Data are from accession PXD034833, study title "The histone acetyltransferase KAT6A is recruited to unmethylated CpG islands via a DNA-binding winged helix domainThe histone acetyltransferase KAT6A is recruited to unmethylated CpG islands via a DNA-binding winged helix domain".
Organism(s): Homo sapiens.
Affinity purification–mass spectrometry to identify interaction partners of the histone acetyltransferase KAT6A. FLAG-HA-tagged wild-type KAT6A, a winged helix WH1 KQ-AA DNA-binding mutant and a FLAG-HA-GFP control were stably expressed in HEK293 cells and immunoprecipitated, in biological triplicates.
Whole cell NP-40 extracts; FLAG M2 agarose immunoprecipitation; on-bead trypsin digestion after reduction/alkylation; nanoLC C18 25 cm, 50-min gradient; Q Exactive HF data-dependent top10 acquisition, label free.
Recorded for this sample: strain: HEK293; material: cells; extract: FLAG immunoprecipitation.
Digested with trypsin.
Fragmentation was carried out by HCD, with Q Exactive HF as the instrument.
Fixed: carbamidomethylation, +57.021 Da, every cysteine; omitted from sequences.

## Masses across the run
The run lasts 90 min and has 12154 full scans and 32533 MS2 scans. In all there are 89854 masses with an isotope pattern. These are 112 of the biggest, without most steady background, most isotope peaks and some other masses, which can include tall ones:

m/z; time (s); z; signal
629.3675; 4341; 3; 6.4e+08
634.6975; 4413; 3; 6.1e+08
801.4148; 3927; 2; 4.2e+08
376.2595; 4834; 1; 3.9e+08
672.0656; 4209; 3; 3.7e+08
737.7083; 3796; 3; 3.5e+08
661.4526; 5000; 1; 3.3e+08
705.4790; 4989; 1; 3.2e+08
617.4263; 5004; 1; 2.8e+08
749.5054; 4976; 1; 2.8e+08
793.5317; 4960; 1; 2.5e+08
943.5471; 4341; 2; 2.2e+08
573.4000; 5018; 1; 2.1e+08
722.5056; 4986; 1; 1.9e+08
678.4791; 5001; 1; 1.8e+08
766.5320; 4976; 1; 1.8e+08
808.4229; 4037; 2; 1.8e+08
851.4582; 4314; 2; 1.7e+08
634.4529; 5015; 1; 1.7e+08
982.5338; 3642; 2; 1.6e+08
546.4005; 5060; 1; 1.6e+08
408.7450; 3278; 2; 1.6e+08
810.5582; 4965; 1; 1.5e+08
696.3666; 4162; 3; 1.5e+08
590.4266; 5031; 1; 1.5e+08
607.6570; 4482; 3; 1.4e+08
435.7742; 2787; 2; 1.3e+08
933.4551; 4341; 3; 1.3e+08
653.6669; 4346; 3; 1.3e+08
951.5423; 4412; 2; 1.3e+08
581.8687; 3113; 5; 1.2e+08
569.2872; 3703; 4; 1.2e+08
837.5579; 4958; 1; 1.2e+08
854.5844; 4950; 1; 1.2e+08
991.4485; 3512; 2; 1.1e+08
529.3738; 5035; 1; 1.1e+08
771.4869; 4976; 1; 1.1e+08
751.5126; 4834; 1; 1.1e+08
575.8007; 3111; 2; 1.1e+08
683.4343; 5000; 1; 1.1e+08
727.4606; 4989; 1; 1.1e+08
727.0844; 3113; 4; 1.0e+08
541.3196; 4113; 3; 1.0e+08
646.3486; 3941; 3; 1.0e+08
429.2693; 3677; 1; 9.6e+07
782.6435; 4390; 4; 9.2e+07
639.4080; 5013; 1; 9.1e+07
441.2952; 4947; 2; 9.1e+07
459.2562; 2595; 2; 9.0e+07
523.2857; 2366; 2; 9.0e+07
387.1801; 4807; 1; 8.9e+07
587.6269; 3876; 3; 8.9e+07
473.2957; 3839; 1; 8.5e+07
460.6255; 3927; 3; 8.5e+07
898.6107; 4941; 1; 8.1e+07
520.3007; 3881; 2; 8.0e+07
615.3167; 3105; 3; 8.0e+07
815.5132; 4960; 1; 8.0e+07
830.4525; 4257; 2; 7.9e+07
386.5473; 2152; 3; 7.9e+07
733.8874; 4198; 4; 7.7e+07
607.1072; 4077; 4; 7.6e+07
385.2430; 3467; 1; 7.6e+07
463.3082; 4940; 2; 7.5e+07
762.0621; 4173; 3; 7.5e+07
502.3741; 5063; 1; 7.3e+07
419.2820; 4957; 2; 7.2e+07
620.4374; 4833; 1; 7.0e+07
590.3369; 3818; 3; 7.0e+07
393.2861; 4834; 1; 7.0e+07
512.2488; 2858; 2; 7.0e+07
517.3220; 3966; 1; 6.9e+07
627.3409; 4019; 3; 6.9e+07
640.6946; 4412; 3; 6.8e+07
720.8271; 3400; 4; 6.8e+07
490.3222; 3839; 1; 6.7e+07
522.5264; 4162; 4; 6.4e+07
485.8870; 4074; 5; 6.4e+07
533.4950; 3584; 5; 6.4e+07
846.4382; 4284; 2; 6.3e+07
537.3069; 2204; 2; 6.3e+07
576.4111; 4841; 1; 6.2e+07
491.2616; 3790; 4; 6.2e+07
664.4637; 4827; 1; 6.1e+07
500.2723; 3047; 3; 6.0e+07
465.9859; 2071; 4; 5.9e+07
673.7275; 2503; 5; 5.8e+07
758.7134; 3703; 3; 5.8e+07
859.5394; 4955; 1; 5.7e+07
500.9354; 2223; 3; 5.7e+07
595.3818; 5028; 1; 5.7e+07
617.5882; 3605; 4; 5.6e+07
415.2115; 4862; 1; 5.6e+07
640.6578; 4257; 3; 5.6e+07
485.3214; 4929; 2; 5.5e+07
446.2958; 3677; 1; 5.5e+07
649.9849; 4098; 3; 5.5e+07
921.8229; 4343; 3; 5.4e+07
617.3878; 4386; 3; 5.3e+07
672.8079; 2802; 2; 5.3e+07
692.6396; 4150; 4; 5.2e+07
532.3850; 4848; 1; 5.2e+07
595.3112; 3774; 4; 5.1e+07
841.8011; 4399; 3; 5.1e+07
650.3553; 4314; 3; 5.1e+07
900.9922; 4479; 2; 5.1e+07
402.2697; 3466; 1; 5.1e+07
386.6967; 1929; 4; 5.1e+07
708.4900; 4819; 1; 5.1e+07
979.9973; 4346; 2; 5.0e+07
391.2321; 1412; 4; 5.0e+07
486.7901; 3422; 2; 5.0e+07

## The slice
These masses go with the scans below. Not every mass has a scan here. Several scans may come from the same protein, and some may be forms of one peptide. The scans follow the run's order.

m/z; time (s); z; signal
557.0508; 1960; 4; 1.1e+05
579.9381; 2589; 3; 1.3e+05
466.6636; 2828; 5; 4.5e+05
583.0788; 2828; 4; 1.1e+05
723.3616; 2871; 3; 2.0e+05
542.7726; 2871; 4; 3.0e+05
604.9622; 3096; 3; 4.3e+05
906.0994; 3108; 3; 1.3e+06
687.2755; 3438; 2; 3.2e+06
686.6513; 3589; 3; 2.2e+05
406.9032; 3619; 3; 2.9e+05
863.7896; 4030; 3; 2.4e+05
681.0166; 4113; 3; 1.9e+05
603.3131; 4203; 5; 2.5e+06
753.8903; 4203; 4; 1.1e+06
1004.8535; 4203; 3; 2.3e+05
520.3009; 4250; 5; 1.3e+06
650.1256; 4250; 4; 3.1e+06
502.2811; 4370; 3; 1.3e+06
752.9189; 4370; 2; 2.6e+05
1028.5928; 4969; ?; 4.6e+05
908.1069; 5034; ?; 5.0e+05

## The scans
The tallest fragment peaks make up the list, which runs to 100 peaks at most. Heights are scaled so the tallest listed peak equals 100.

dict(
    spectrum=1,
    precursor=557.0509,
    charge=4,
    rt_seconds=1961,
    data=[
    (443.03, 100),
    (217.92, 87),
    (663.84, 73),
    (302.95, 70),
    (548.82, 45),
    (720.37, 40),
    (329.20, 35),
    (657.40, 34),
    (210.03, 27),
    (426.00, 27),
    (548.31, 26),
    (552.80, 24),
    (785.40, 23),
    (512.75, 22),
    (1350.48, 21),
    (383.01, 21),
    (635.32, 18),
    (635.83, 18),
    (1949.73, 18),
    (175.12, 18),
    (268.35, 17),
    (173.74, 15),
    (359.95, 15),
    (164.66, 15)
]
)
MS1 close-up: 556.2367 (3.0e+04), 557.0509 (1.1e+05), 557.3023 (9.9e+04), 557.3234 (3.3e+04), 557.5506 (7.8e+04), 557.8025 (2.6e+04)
Peptide: unidentified

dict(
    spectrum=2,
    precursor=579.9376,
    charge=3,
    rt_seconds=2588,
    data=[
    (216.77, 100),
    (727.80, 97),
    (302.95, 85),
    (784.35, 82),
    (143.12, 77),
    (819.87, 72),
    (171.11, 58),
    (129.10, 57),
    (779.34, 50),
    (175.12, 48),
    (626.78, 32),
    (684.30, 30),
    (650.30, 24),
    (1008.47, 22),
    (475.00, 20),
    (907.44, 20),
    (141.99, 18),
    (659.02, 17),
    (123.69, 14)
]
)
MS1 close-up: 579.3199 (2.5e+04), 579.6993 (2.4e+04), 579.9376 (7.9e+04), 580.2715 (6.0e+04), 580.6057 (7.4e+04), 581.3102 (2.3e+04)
Peptide: VALSDDETKETENMR (prob. 99%)
From: DNA polymerase delta subunit 3 (POLD3, Q15054)
Annotation: a2 = 143.12 | b2 = 171.11 | y1 = 175.12 | y10++ = 626.78 | y5 = 650.30 | y11++ = 684.30 | y12++ = 727.80 | y6 = 779.34 | y13++ = 784.35 | y14++ = 819.87 | y7 = 907.44 | y8 = 1008.47

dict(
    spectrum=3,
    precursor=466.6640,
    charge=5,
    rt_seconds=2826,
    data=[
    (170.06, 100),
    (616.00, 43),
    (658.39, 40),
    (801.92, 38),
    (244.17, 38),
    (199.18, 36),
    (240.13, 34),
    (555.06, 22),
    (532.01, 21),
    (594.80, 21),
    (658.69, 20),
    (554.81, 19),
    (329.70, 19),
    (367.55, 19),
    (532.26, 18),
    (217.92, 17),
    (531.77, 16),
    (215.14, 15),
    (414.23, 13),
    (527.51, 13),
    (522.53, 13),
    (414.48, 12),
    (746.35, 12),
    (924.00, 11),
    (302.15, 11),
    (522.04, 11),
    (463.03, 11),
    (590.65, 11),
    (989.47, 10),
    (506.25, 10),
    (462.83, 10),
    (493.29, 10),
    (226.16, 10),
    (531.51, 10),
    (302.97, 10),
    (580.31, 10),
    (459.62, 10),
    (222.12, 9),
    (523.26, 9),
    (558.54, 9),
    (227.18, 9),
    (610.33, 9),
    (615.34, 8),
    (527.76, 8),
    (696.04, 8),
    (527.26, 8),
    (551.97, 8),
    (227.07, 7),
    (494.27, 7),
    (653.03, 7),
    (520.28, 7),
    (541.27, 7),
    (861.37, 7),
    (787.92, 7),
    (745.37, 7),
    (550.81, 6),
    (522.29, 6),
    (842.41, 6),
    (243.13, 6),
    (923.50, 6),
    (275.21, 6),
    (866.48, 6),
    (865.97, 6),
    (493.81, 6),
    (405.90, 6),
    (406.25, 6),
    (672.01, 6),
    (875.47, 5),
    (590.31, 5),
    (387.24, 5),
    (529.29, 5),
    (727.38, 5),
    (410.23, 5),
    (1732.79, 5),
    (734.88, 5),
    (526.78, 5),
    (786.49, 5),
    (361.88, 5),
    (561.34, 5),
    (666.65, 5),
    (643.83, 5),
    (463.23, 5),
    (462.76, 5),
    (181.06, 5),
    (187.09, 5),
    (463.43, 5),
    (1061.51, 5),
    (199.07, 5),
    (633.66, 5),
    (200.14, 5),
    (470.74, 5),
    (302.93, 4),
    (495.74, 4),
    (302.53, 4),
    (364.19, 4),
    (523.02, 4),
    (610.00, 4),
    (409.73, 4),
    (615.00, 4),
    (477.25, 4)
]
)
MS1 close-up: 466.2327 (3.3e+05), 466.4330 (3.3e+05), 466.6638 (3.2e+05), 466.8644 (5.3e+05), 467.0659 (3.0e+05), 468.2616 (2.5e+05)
Peptide: LLEKPYVRDDDKAKPGFLPK (prob. 99%)
From: Protein PRRC2C (PRRC2C, Q9Y520)
Annotation: a2 = 199.18 | y2-H2O = 226.16 | b2 = 227.18 | y2 = 244.17 | internal PGF = 302.15 | y6++ = 329.70 | y10+++ = 367.55 | y11+++ = 405.90 | y14+++ = 529.29 | y5 = 561.34 | b10++ = 615.34 | y16+++ = 616.00 | y6 = 658.39 | y17+++ = 658.69 | b18+++ = 696.04 | internal PYVRDD = 746.35 | y7 = 786.49 | y15-H2O++ = 865.97 | y16++ = 923.50 | y16++ iso1 = 924.00

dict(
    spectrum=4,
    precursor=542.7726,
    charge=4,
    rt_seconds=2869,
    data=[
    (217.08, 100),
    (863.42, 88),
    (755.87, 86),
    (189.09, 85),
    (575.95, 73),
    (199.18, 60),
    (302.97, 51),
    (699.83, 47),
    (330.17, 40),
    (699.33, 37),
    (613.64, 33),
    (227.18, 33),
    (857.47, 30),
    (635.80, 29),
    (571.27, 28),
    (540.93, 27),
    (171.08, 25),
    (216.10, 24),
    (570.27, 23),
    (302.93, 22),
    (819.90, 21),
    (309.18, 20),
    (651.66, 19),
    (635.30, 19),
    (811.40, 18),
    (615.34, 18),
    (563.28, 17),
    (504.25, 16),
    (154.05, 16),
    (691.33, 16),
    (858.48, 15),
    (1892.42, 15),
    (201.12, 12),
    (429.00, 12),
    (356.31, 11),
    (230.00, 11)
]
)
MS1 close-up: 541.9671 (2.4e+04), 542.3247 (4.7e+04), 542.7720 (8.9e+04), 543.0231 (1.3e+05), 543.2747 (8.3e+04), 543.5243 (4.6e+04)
Peptide: SELLSQLQQHEEESRAQR (prob. 99%)
From: Small ribosomal subunit protein mS31 (MRPS31, Q92665)
Annotation: a2 = 189.09 | internal LL-CO = 199.18 | internal LS = 201.12 | internal SQ = 216.10 | b2 = 217.08 | internal LL = 227.18 | y5++ = 309.18 | b3 = 330.17 | y12+++ = 504.25 | y9++ = 571.27 | y14+++ = 575.95 | y15+++ = 613.64 | y10++ = 635.30 | y10++ iso1 = 635.80 | y11++ = 699.33 | y11++ iso1 = 699.83 | y12++ = 755.87 | y13-NH3++ = 811.40 | y13++ = 819.90 | y14++ = 863.42

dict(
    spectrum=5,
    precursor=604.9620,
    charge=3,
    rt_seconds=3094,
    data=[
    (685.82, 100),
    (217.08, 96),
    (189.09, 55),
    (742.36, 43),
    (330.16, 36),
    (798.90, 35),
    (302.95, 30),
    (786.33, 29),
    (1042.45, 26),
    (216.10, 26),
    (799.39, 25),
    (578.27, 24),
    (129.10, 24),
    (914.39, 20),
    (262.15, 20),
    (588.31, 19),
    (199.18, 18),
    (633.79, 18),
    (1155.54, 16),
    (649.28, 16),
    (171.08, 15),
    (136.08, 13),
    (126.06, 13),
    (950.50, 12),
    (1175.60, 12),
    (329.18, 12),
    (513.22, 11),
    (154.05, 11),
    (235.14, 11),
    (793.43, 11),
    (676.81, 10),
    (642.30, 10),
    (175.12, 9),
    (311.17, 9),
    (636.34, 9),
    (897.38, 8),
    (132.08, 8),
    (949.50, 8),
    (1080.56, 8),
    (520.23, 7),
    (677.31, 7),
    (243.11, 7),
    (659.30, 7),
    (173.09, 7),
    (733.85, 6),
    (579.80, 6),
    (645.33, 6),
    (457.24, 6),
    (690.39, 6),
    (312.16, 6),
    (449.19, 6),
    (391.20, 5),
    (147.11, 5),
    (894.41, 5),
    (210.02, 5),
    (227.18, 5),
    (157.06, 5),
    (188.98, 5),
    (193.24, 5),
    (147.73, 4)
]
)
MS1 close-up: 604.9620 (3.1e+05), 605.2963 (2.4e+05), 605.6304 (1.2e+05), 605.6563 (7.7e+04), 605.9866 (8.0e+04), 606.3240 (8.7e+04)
Compared with scan 4, this peptide measures about 355.20 Da lighter. Recurring here: scan 4's b2 and b3. Shifted by that mass, divided by the ion's charge: scan 4's y12++ to 578.27 (y9++ here), y13++ to 642.30 (y10++ here), y14++ to 685.82 (y11++ here).
Peptide: SELLSQLQQHEEESR (prob. 99%)
From: Small ribosomal subunit protein mS31 (MRPS31, Q92665)
Annotation: y1 = 175.12 | a2 = 189.09 | internal LL-CO = 199.18 | internal SQ = 216.10 | b2 = 217.08 | internal LL = 227.18 | y2 = 262.15 | internal LSQ-H2O = 311.17 | b3-H2O = 312.16 | internal LSQ = 329.18 | b3 = 330.16 | y3 = 391.20 | y7-NH3++ = 449.19 | internal SQLQ = 457.24 | y8-NH3++ = 513.22 | y4 = 520.23 | y9++ = 578.27 | y10-NH3++ = 633.79 | y10++ = 642.30 | y5 = 649.28 | y11-H2O++ = 676.81 | y11-NH3++ = 677.31 | y11++ = 685.82 | y12-NH3++ = 733.85 | y12++ = 742.36 | y6 = 786.33 | y13++ = 798.90 | y7-NH3 = 897.38 | y7 = 914.39 | y8 = 1042.45 | y9 = 1155.54

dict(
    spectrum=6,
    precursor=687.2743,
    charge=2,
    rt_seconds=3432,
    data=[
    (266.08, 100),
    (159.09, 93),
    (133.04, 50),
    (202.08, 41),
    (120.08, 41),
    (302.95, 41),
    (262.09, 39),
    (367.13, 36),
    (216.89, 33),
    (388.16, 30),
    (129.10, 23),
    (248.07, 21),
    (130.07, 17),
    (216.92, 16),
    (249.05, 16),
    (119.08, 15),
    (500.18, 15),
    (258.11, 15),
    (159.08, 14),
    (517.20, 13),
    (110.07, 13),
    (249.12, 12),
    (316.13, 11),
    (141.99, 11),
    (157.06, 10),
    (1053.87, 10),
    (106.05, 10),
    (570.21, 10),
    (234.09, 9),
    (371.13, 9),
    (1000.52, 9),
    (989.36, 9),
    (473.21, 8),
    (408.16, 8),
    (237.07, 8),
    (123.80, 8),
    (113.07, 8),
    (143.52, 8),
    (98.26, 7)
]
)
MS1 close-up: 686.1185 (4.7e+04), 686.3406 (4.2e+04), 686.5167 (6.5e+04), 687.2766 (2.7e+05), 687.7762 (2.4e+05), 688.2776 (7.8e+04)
Peptide: no peptide assigned

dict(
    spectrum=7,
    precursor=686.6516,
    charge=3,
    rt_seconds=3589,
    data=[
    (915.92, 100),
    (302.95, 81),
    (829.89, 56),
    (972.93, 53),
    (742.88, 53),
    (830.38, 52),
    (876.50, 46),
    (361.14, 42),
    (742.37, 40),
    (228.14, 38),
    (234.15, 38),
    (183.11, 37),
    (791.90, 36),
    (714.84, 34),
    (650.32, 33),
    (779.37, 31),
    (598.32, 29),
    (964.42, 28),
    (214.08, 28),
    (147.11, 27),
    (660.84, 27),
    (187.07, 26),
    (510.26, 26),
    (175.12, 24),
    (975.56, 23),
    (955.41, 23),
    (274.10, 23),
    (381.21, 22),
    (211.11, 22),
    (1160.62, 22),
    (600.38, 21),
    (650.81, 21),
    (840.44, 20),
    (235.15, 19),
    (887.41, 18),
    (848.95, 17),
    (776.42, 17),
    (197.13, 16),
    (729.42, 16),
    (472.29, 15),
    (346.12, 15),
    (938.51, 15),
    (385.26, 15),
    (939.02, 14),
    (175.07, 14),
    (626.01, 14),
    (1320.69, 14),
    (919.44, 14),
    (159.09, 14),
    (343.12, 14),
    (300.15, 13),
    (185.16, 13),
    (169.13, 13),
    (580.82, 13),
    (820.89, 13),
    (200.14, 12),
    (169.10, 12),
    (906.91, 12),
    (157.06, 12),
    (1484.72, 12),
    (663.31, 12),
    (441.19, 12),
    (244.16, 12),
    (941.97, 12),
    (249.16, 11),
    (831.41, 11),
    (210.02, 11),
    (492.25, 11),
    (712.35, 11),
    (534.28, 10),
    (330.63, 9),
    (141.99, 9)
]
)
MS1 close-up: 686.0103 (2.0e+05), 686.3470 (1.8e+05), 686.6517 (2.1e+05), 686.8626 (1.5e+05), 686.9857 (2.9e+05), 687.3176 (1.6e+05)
Peptide: LNGDTEEGFNRLSDEFSK (prob. 99%)
From: ATP-dependent RNA helicase DDX50 (DDX50, Q9BQ39)
Annotation: y1 = 147.11 | a2 = 200.14 | b2-NH3 = 211.11 | b2 = 228.14 | y2 = 234.15 | internal GDT = 274.10 | y3 = 381.21 | y4-H2O = 492.25 | y4 = 510.26 | y11++ = 650.32 | y12++ = 714.84 | y13++ = 779.37 | y14-H2O++ = 820.89 | y14++ = 829.89 | y15++ = 887.41 | y16-H2O++ = 906.91 | y16++ = 915.92 | y17-NH3++ = 964.42 | y17++ = 972.93
Further peaks fit a co-eluting peptide: SSGEIVYCGQVFEKSPLR (3+, m/z 686.01): b2 = 175.07 | y1 = 175.12 | b4 = 361.14 | y3 = 385.26 | y4 = 472.29 | y5 = 600.38 | y6 = 729.42 | y8 = 975.56

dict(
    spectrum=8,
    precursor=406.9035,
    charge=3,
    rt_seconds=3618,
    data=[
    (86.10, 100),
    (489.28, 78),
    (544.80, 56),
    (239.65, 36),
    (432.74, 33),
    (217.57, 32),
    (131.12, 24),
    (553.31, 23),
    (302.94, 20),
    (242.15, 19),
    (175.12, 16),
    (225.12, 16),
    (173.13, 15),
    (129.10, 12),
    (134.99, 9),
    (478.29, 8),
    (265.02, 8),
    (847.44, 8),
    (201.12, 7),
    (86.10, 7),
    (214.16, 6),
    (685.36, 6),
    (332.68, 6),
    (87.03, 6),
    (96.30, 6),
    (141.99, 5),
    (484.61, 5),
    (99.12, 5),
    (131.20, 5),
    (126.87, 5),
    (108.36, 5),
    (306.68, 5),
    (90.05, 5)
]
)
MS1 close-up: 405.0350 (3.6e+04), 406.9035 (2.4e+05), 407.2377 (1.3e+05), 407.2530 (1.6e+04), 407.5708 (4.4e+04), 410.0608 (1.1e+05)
Peptide: LQLSLADFRR (prob. 99%)
From: Pescadillo homolog (PES1, O00541)
Annotation: L/I immonium = 86.10 | internal LS-CO = 173.13 | y1 = 175.12 | internal LS = 201.12 | a2 = 214.16 | b2-NH3 = 225.12 | y3++ = 239.65 | b2 = 242.15 | y5++ = 332.68 | y7++ = 432.74 | y3 = 478.29 | y8++ = 489.28 | y9-NH3++ = 544.80 | y9++ = 553.31 | y7-NH3 = 847.44

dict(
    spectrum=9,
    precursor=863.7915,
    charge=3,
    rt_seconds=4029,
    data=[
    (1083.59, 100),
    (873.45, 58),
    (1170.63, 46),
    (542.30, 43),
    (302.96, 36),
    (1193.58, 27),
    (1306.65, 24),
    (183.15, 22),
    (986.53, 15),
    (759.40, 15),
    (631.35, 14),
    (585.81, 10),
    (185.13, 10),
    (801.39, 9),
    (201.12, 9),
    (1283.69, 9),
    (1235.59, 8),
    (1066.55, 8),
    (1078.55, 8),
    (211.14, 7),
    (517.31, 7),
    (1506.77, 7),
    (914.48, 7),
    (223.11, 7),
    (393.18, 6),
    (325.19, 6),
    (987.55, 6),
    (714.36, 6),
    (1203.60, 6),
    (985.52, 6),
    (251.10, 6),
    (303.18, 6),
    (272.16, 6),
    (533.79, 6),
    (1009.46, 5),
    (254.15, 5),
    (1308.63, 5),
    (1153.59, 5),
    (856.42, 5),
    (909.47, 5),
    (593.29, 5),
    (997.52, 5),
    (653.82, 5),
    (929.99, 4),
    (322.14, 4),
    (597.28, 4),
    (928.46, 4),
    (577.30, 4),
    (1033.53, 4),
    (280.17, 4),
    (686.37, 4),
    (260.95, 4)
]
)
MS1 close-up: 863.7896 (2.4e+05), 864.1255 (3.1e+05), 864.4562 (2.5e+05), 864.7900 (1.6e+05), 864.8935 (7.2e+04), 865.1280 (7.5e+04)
Peptide: ALSYASLDKEDLLSPINQNTLQR (prob. 99%)
From: Rapamycin-insensitive companion of mTOR (RICTOR, Q6R327)
Annotation: internal PI-CO = 183.15 | b2 = 185.13 | internal LS = 201.12 | internal PI = 211.14 | internal SY-CO = 223.11 | internal SY = 251.10 | b3-H2O = 254.15 | b3 = 272.16 | y2 = 303.18 | internal SYA = 322.14 | internal PIN = 325.19 | y4 = 517.31 | y9-NH3++ = 533.79 | y9++ = 542.30 | y10-NH3++ = 577.30 | y10++ = 585.81 | b6 = 593.29 | b11++ = 597.28 | y5 = 631.35 | b12++ = 653.82 | y6 = 759.40 | y7-NH3 = 856.42 | y7 = 873.45 | y8 = 986.53 | y18-H2O++ = 1033.53 | y9-NH3 = 1066.55 | b10 = 1078.55 | y9 = 1083.59 | y10-NH3 = 1153.59 | y10 = 1170.63 | b11 = 1193.58 | y11 = 1283.69 | b12 = 1306.65 | b14 = 1506.77

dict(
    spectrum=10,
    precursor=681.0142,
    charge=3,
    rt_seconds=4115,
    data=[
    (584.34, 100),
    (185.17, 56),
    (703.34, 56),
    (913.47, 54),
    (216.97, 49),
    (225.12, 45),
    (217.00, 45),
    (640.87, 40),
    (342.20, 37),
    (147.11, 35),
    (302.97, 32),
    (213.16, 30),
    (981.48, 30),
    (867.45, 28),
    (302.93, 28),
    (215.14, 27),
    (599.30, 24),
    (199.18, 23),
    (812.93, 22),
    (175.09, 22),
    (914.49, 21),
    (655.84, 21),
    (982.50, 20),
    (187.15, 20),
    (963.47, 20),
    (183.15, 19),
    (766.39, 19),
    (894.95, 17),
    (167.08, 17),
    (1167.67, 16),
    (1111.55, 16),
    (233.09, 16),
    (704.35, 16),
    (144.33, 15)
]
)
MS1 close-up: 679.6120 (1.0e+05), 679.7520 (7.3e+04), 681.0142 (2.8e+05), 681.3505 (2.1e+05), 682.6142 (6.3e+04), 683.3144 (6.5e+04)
Peptide: AMLKDSGPLFNTDYDILK (prob. 90%)
From: DNA polymerase delta subunit 3 (POLD3, Q15054)
Annotation: y1 = 147.11 | a2 = 175.09 | y3++ = 187.15 | b7 = 703.34 | y6 = 766.39 | y7 = 867.45 | b9 = 913.47 | y8-H2O = 963.47 | y8 = 981.48 | y9-NH3 = 1111.55

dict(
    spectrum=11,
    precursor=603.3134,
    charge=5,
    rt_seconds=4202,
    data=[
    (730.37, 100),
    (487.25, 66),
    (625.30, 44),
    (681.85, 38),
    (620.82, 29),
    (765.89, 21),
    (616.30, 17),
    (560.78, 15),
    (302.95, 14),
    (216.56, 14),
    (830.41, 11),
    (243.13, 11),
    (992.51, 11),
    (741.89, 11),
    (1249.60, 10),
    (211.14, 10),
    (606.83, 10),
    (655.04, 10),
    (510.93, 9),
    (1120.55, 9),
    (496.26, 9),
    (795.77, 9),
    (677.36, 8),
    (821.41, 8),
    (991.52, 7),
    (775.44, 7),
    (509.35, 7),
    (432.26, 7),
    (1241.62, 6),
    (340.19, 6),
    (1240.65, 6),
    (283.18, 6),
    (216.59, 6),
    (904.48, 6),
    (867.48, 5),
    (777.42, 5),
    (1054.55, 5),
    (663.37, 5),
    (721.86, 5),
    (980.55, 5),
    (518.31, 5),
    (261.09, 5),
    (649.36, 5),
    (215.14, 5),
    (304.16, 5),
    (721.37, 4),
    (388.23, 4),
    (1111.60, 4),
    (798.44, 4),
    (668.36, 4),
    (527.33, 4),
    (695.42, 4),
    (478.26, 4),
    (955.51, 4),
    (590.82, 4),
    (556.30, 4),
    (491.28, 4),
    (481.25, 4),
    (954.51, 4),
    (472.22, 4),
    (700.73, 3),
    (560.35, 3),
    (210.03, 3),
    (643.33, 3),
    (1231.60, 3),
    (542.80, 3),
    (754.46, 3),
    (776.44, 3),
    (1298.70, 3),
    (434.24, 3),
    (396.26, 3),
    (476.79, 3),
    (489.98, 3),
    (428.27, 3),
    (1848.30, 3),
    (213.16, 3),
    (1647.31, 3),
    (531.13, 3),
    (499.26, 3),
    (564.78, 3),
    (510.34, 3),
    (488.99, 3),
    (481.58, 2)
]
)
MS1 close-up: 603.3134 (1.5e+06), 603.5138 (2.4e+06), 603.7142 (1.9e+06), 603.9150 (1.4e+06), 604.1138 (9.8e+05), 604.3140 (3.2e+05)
Peptide: PGKLLWGDIMELEAPLEESESQKKER (prob. 99%)
From: ATP-dependent RNA helicase DDX50 (DDX50, Q9BQ39)
Annotation: internal PL = 211.14 | internal EL-CO = 215.14 | internal EL = 243.13 | internal ME = 261.09 | b3 = 283.18 | y2 = 304.16 | internal PLE = 340.19 | y6++ = 388.23 | b4 = 396.26 | y3 = 432.26 | b8++ = 434.24 | internal LWGD = 472.22 | y12+++ = 487.25 | y8++ = 496.26 | b5 = 509.35 | y13+++ = 510.93 | b10++ = 556.30 | y4 = 560.35 | y9++ = 560.78 | y10-H2O++ = 616.30 | b11++ = 620.82 | y10++ = 625.30 | b12-H2O++ = 668.36 | b12++ = 677.36 | y11++ = 681.85 | b6 = 695.42 | y12-H2O++ = 721.37 | y12-NH3++ = 721.86 | y12++ = 730.37 | b13++ = 741.89 | y13++ = 765.89 | y6 = 775.44 | y14-H2O++ = 821.41 | y14++ = 830.41 | b8 = 867.48 | y7 = 904.48 | b9 = 980.55 | y8 = 991.52 | b10 = 1111.60 | y9 = 1120.55 | y10-H2O = 1231.60 | b11 = 1240.65 | y10 = 1249.60

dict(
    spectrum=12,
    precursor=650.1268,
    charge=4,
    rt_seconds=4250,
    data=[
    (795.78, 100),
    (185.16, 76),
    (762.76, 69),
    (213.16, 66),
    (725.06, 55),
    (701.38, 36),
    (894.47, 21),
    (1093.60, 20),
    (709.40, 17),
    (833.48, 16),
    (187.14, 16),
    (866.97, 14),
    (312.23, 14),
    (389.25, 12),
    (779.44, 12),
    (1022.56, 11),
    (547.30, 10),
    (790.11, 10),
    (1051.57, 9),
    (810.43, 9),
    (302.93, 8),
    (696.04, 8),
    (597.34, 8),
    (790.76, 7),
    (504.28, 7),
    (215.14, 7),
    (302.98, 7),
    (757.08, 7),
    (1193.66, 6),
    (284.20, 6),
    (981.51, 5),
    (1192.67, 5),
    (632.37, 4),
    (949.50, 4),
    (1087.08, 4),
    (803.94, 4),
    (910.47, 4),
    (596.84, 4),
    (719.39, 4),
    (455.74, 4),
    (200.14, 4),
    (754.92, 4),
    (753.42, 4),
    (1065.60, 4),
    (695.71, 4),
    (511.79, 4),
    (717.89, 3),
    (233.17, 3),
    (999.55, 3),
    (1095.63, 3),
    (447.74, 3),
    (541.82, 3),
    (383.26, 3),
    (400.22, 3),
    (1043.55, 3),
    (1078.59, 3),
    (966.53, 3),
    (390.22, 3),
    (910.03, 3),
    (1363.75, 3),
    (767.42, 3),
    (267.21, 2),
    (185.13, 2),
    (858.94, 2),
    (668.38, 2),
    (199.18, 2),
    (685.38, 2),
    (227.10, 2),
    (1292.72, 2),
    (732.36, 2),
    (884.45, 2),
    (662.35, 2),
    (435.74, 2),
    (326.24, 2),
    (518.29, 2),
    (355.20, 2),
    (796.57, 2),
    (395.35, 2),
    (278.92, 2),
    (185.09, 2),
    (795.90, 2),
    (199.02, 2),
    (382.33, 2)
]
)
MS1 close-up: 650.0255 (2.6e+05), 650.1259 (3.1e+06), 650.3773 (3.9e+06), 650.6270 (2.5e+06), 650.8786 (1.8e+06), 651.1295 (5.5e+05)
Peptide: VLVLAPTRELANQVAKDFKDITR (prob. 99%)
From: ATP-dependent RNA helicase DDX50 (DDX50, Q9BQ39)
Annotation: internal LA = 185.13 | a2 = 185.16 | internal IT-CO = 187.14 | internal AK = 200.14 | b2 = 213.16 | internal IT = 215.14 | internal VLA = 284.20 | b3 = 312.23 | internal LVL = 326.24 | y3 = 389.25 | y6++ = 390.22 | y7++ = 447.74 | y4 = 504.28 | y8++ = 511.79 | y9++ = 547.30 | y10++ = 596.84 | internal PTREL = 597.34 | y5 = 632.37 | y18+++ = 701.38 | y12++ = 717.89 | y19+++ = 725.06 | y13++ = 753.42 | y20+++ = 762.76 | y6 = 779.44 | y21+++ = 795.78 | y22+++ = 833.48 | y7 = 894.47 | b17++ = 910.03 | y8 = 1022.56 | y18++ = 1051.57 | y19++ = 1087.08 | y9 = 1093.60 | y10 = 1192.67 | y10 iso1 = 1193.66

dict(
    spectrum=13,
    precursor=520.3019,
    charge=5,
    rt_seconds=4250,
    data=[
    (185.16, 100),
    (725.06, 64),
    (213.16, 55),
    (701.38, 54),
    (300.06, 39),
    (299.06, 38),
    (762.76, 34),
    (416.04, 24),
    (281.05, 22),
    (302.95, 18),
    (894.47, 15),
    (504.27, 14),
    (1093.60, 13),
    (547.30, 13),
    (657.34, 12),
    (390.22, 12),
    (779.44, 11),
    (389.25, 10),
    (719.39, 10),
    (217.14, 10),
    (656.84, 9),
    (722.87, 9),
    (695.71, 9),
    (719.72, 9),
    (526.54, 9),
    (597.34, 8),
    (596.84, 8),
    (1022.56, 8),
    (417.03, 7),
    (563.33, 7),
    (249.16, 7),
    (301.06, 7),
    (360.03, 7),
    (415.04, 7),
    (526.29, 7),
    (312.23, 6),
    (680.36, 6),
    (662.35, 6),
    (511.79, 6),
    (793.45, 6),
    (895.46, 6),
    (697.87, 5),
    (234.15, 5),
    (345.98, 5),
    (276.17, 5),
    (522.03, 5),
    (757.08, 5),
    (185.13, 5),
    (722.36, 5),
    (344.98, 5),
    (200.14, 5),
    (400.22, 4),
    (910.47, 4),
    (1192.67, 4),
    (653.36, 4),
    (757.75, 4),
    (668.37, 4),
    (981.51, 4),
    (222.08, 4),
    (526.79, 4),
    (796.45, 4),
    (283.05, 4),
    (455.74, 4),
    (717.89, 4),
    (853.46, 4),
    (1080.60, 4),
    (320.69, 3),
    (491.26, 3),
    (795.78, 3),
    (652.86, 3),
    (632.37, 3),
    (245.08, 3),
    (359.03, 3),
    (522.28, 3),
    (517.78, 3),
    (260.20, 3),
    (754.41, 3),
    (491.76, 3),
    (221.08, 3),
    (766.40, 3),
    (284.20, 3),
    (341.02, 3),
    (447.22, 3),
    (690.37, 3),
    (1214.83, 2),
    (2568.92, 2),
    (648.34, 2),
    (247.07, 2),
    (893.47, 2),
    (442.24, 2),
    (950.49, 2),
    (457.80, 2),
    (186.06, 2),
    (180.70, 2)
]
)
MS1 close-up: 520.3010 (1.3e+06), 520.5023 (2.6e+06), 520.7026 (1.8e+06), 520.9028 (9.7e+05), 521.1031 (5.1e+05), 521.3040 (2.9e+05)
The same neutral mass as scan 12, at another charge and at about the same time. Shared peaks include that scan's y9++, y10, y10++, y12++, y18+++, y19+++, y20+++ and y21+++.
Peptide: VLVLAPTRELANQVAKDFKDITR (prob. 99%)
From: ATP-dependent RNA helicase DDX50 (DDX50, Q9BQ39)
Annotation: internal LA = 185.13 | a2 = 185.16 | internal AK = 200.14 | b2 = 213.16 | y2 = 276.17 | internal VLA = 284.20 | b3 = 312.23 | y3 = 389.25 | y6++ = 390.22 | y4 = 504.27 | y8++ = 511.79 | y9++ = 547.30 | y10++ = 596.84 | internal PTREL = 597.34 | y5 = 632.37 | internal PTRELA = 668.37 | y18+++ = 701.38 | y12++ = 717.89 | y19+++ = 725.06 | y20+++ = 762.76 | y6 = 779.44 | y21+++ = 795.78 | y7 = 894.47 | y8 = 1022.56 | y9 = 1093.60 | y10 = 1192.67

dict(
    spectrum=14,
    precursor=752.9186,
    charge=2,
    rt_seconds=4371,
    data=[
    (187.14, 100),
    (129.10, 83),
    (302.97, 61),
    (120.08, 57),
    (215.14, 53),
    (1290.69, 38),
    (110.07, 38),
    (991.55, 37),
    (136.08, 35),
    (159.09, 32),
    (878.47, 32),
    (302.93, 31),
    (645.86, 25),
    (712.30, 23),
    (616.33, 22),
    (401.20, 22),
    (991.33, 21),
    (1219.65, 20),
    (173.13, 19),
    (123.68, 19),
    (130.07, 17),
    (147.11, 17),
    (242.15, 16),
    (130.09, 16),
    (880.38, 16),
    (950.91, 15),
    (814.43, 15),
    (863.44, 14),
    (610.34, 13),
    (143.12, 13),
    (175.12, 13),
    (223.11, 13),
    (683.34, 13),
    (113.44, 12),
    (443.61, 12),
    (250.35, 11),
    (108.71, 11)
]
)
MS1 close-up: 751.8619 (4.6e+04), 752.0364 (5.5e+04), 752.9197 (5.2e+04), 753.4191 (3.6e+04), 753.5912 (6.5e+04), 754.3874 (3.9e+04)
Peptide: TLADIIMEKLTEK (prob. 99%)
From: Bystin (BYSL, Q13895)
Annotation: y1-H2O = 129.10 | y1-NH3 = 130.09 | y1 = 147.11 | a2 = 187.14 | b2 = 215.14 | b4 = 401.20 | y10++ = 610.34 | y11++ = 645.86 | y7 = 878.47 | y8 = 991.55 | y11 = 1290.69

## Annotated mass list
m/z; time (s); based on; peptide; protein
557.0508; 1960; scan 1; unknown; -
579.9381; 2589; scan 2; VALSDDETKETENMR; POLD3
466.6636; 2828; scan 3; LLEKPYVRDDDKAKPGFLPK; PRRC2C
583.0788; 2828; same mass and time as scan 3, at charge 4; LLEKPYVRDDDKAKPGFLPK; PRRC2C
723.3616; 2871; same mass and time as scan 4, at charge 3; SELLSQLQQHEEESRAQR; MRPS31
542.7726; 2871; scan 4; SELLSQLQQHEEESRAQR; MRPS31
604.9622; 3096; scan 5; SELLSQLQQHEEESR; MRPS31
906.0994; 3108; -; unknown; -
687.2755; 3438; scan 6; unknown; -
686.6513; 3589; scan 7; LNGDTEEGFNRLSDEFSK; DDX50
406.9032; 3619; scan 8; LQLSLADFRR; PES1
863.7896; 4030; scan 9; ALSYASLDKEDLLSPINQNTLQR; RICTOR
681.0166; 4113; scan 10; AMLKDSGPLFNTDYDILK; POLD3
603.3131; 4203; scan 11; PGKLLWGDIMELEAPLEESESQKKER; DDX50
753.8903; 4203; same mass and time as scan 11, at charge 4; PGKLLWGDIMELEAPLEESESQKKER; DDX50
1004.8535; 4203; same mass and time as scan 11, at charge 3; PGKLLWGDIMELEAPLEESESQKKER; DDX50
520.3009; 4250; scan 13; VLVLAPTRELANQVAKDFKDITR; DDX50
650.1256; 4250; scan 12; VLVLAPTRELANQVAKDFKDITR; DDX50
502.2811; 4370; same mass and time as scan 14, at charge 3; TLADIIMEKLTEK; BYSL
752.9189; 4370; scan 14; TLADIIMEKLTEK; BYSL
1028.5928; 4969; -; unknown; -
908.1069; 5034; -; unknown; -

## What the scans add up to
- Scans 2 and 10: 2 peptides of DNA polymerase delta subunit 3 (POLD3, Q15054). These scans cover residues 106-123 and 304-318 of its 466 residues.
- Scans 4 and 5: 2 peptides of Small ribosomal subunit protein mS31 (MRPS31, Q92665). These scans cover residues 175-192 of its 395 residues.
- Scans 7, 11, 12 and 13: 3 peptides of ATP-dependent RNA helicase DDX50 (DDX50, Q9BQ39). These scans cover residues 2-27, 70-87 and 214-236 of its 737 residues.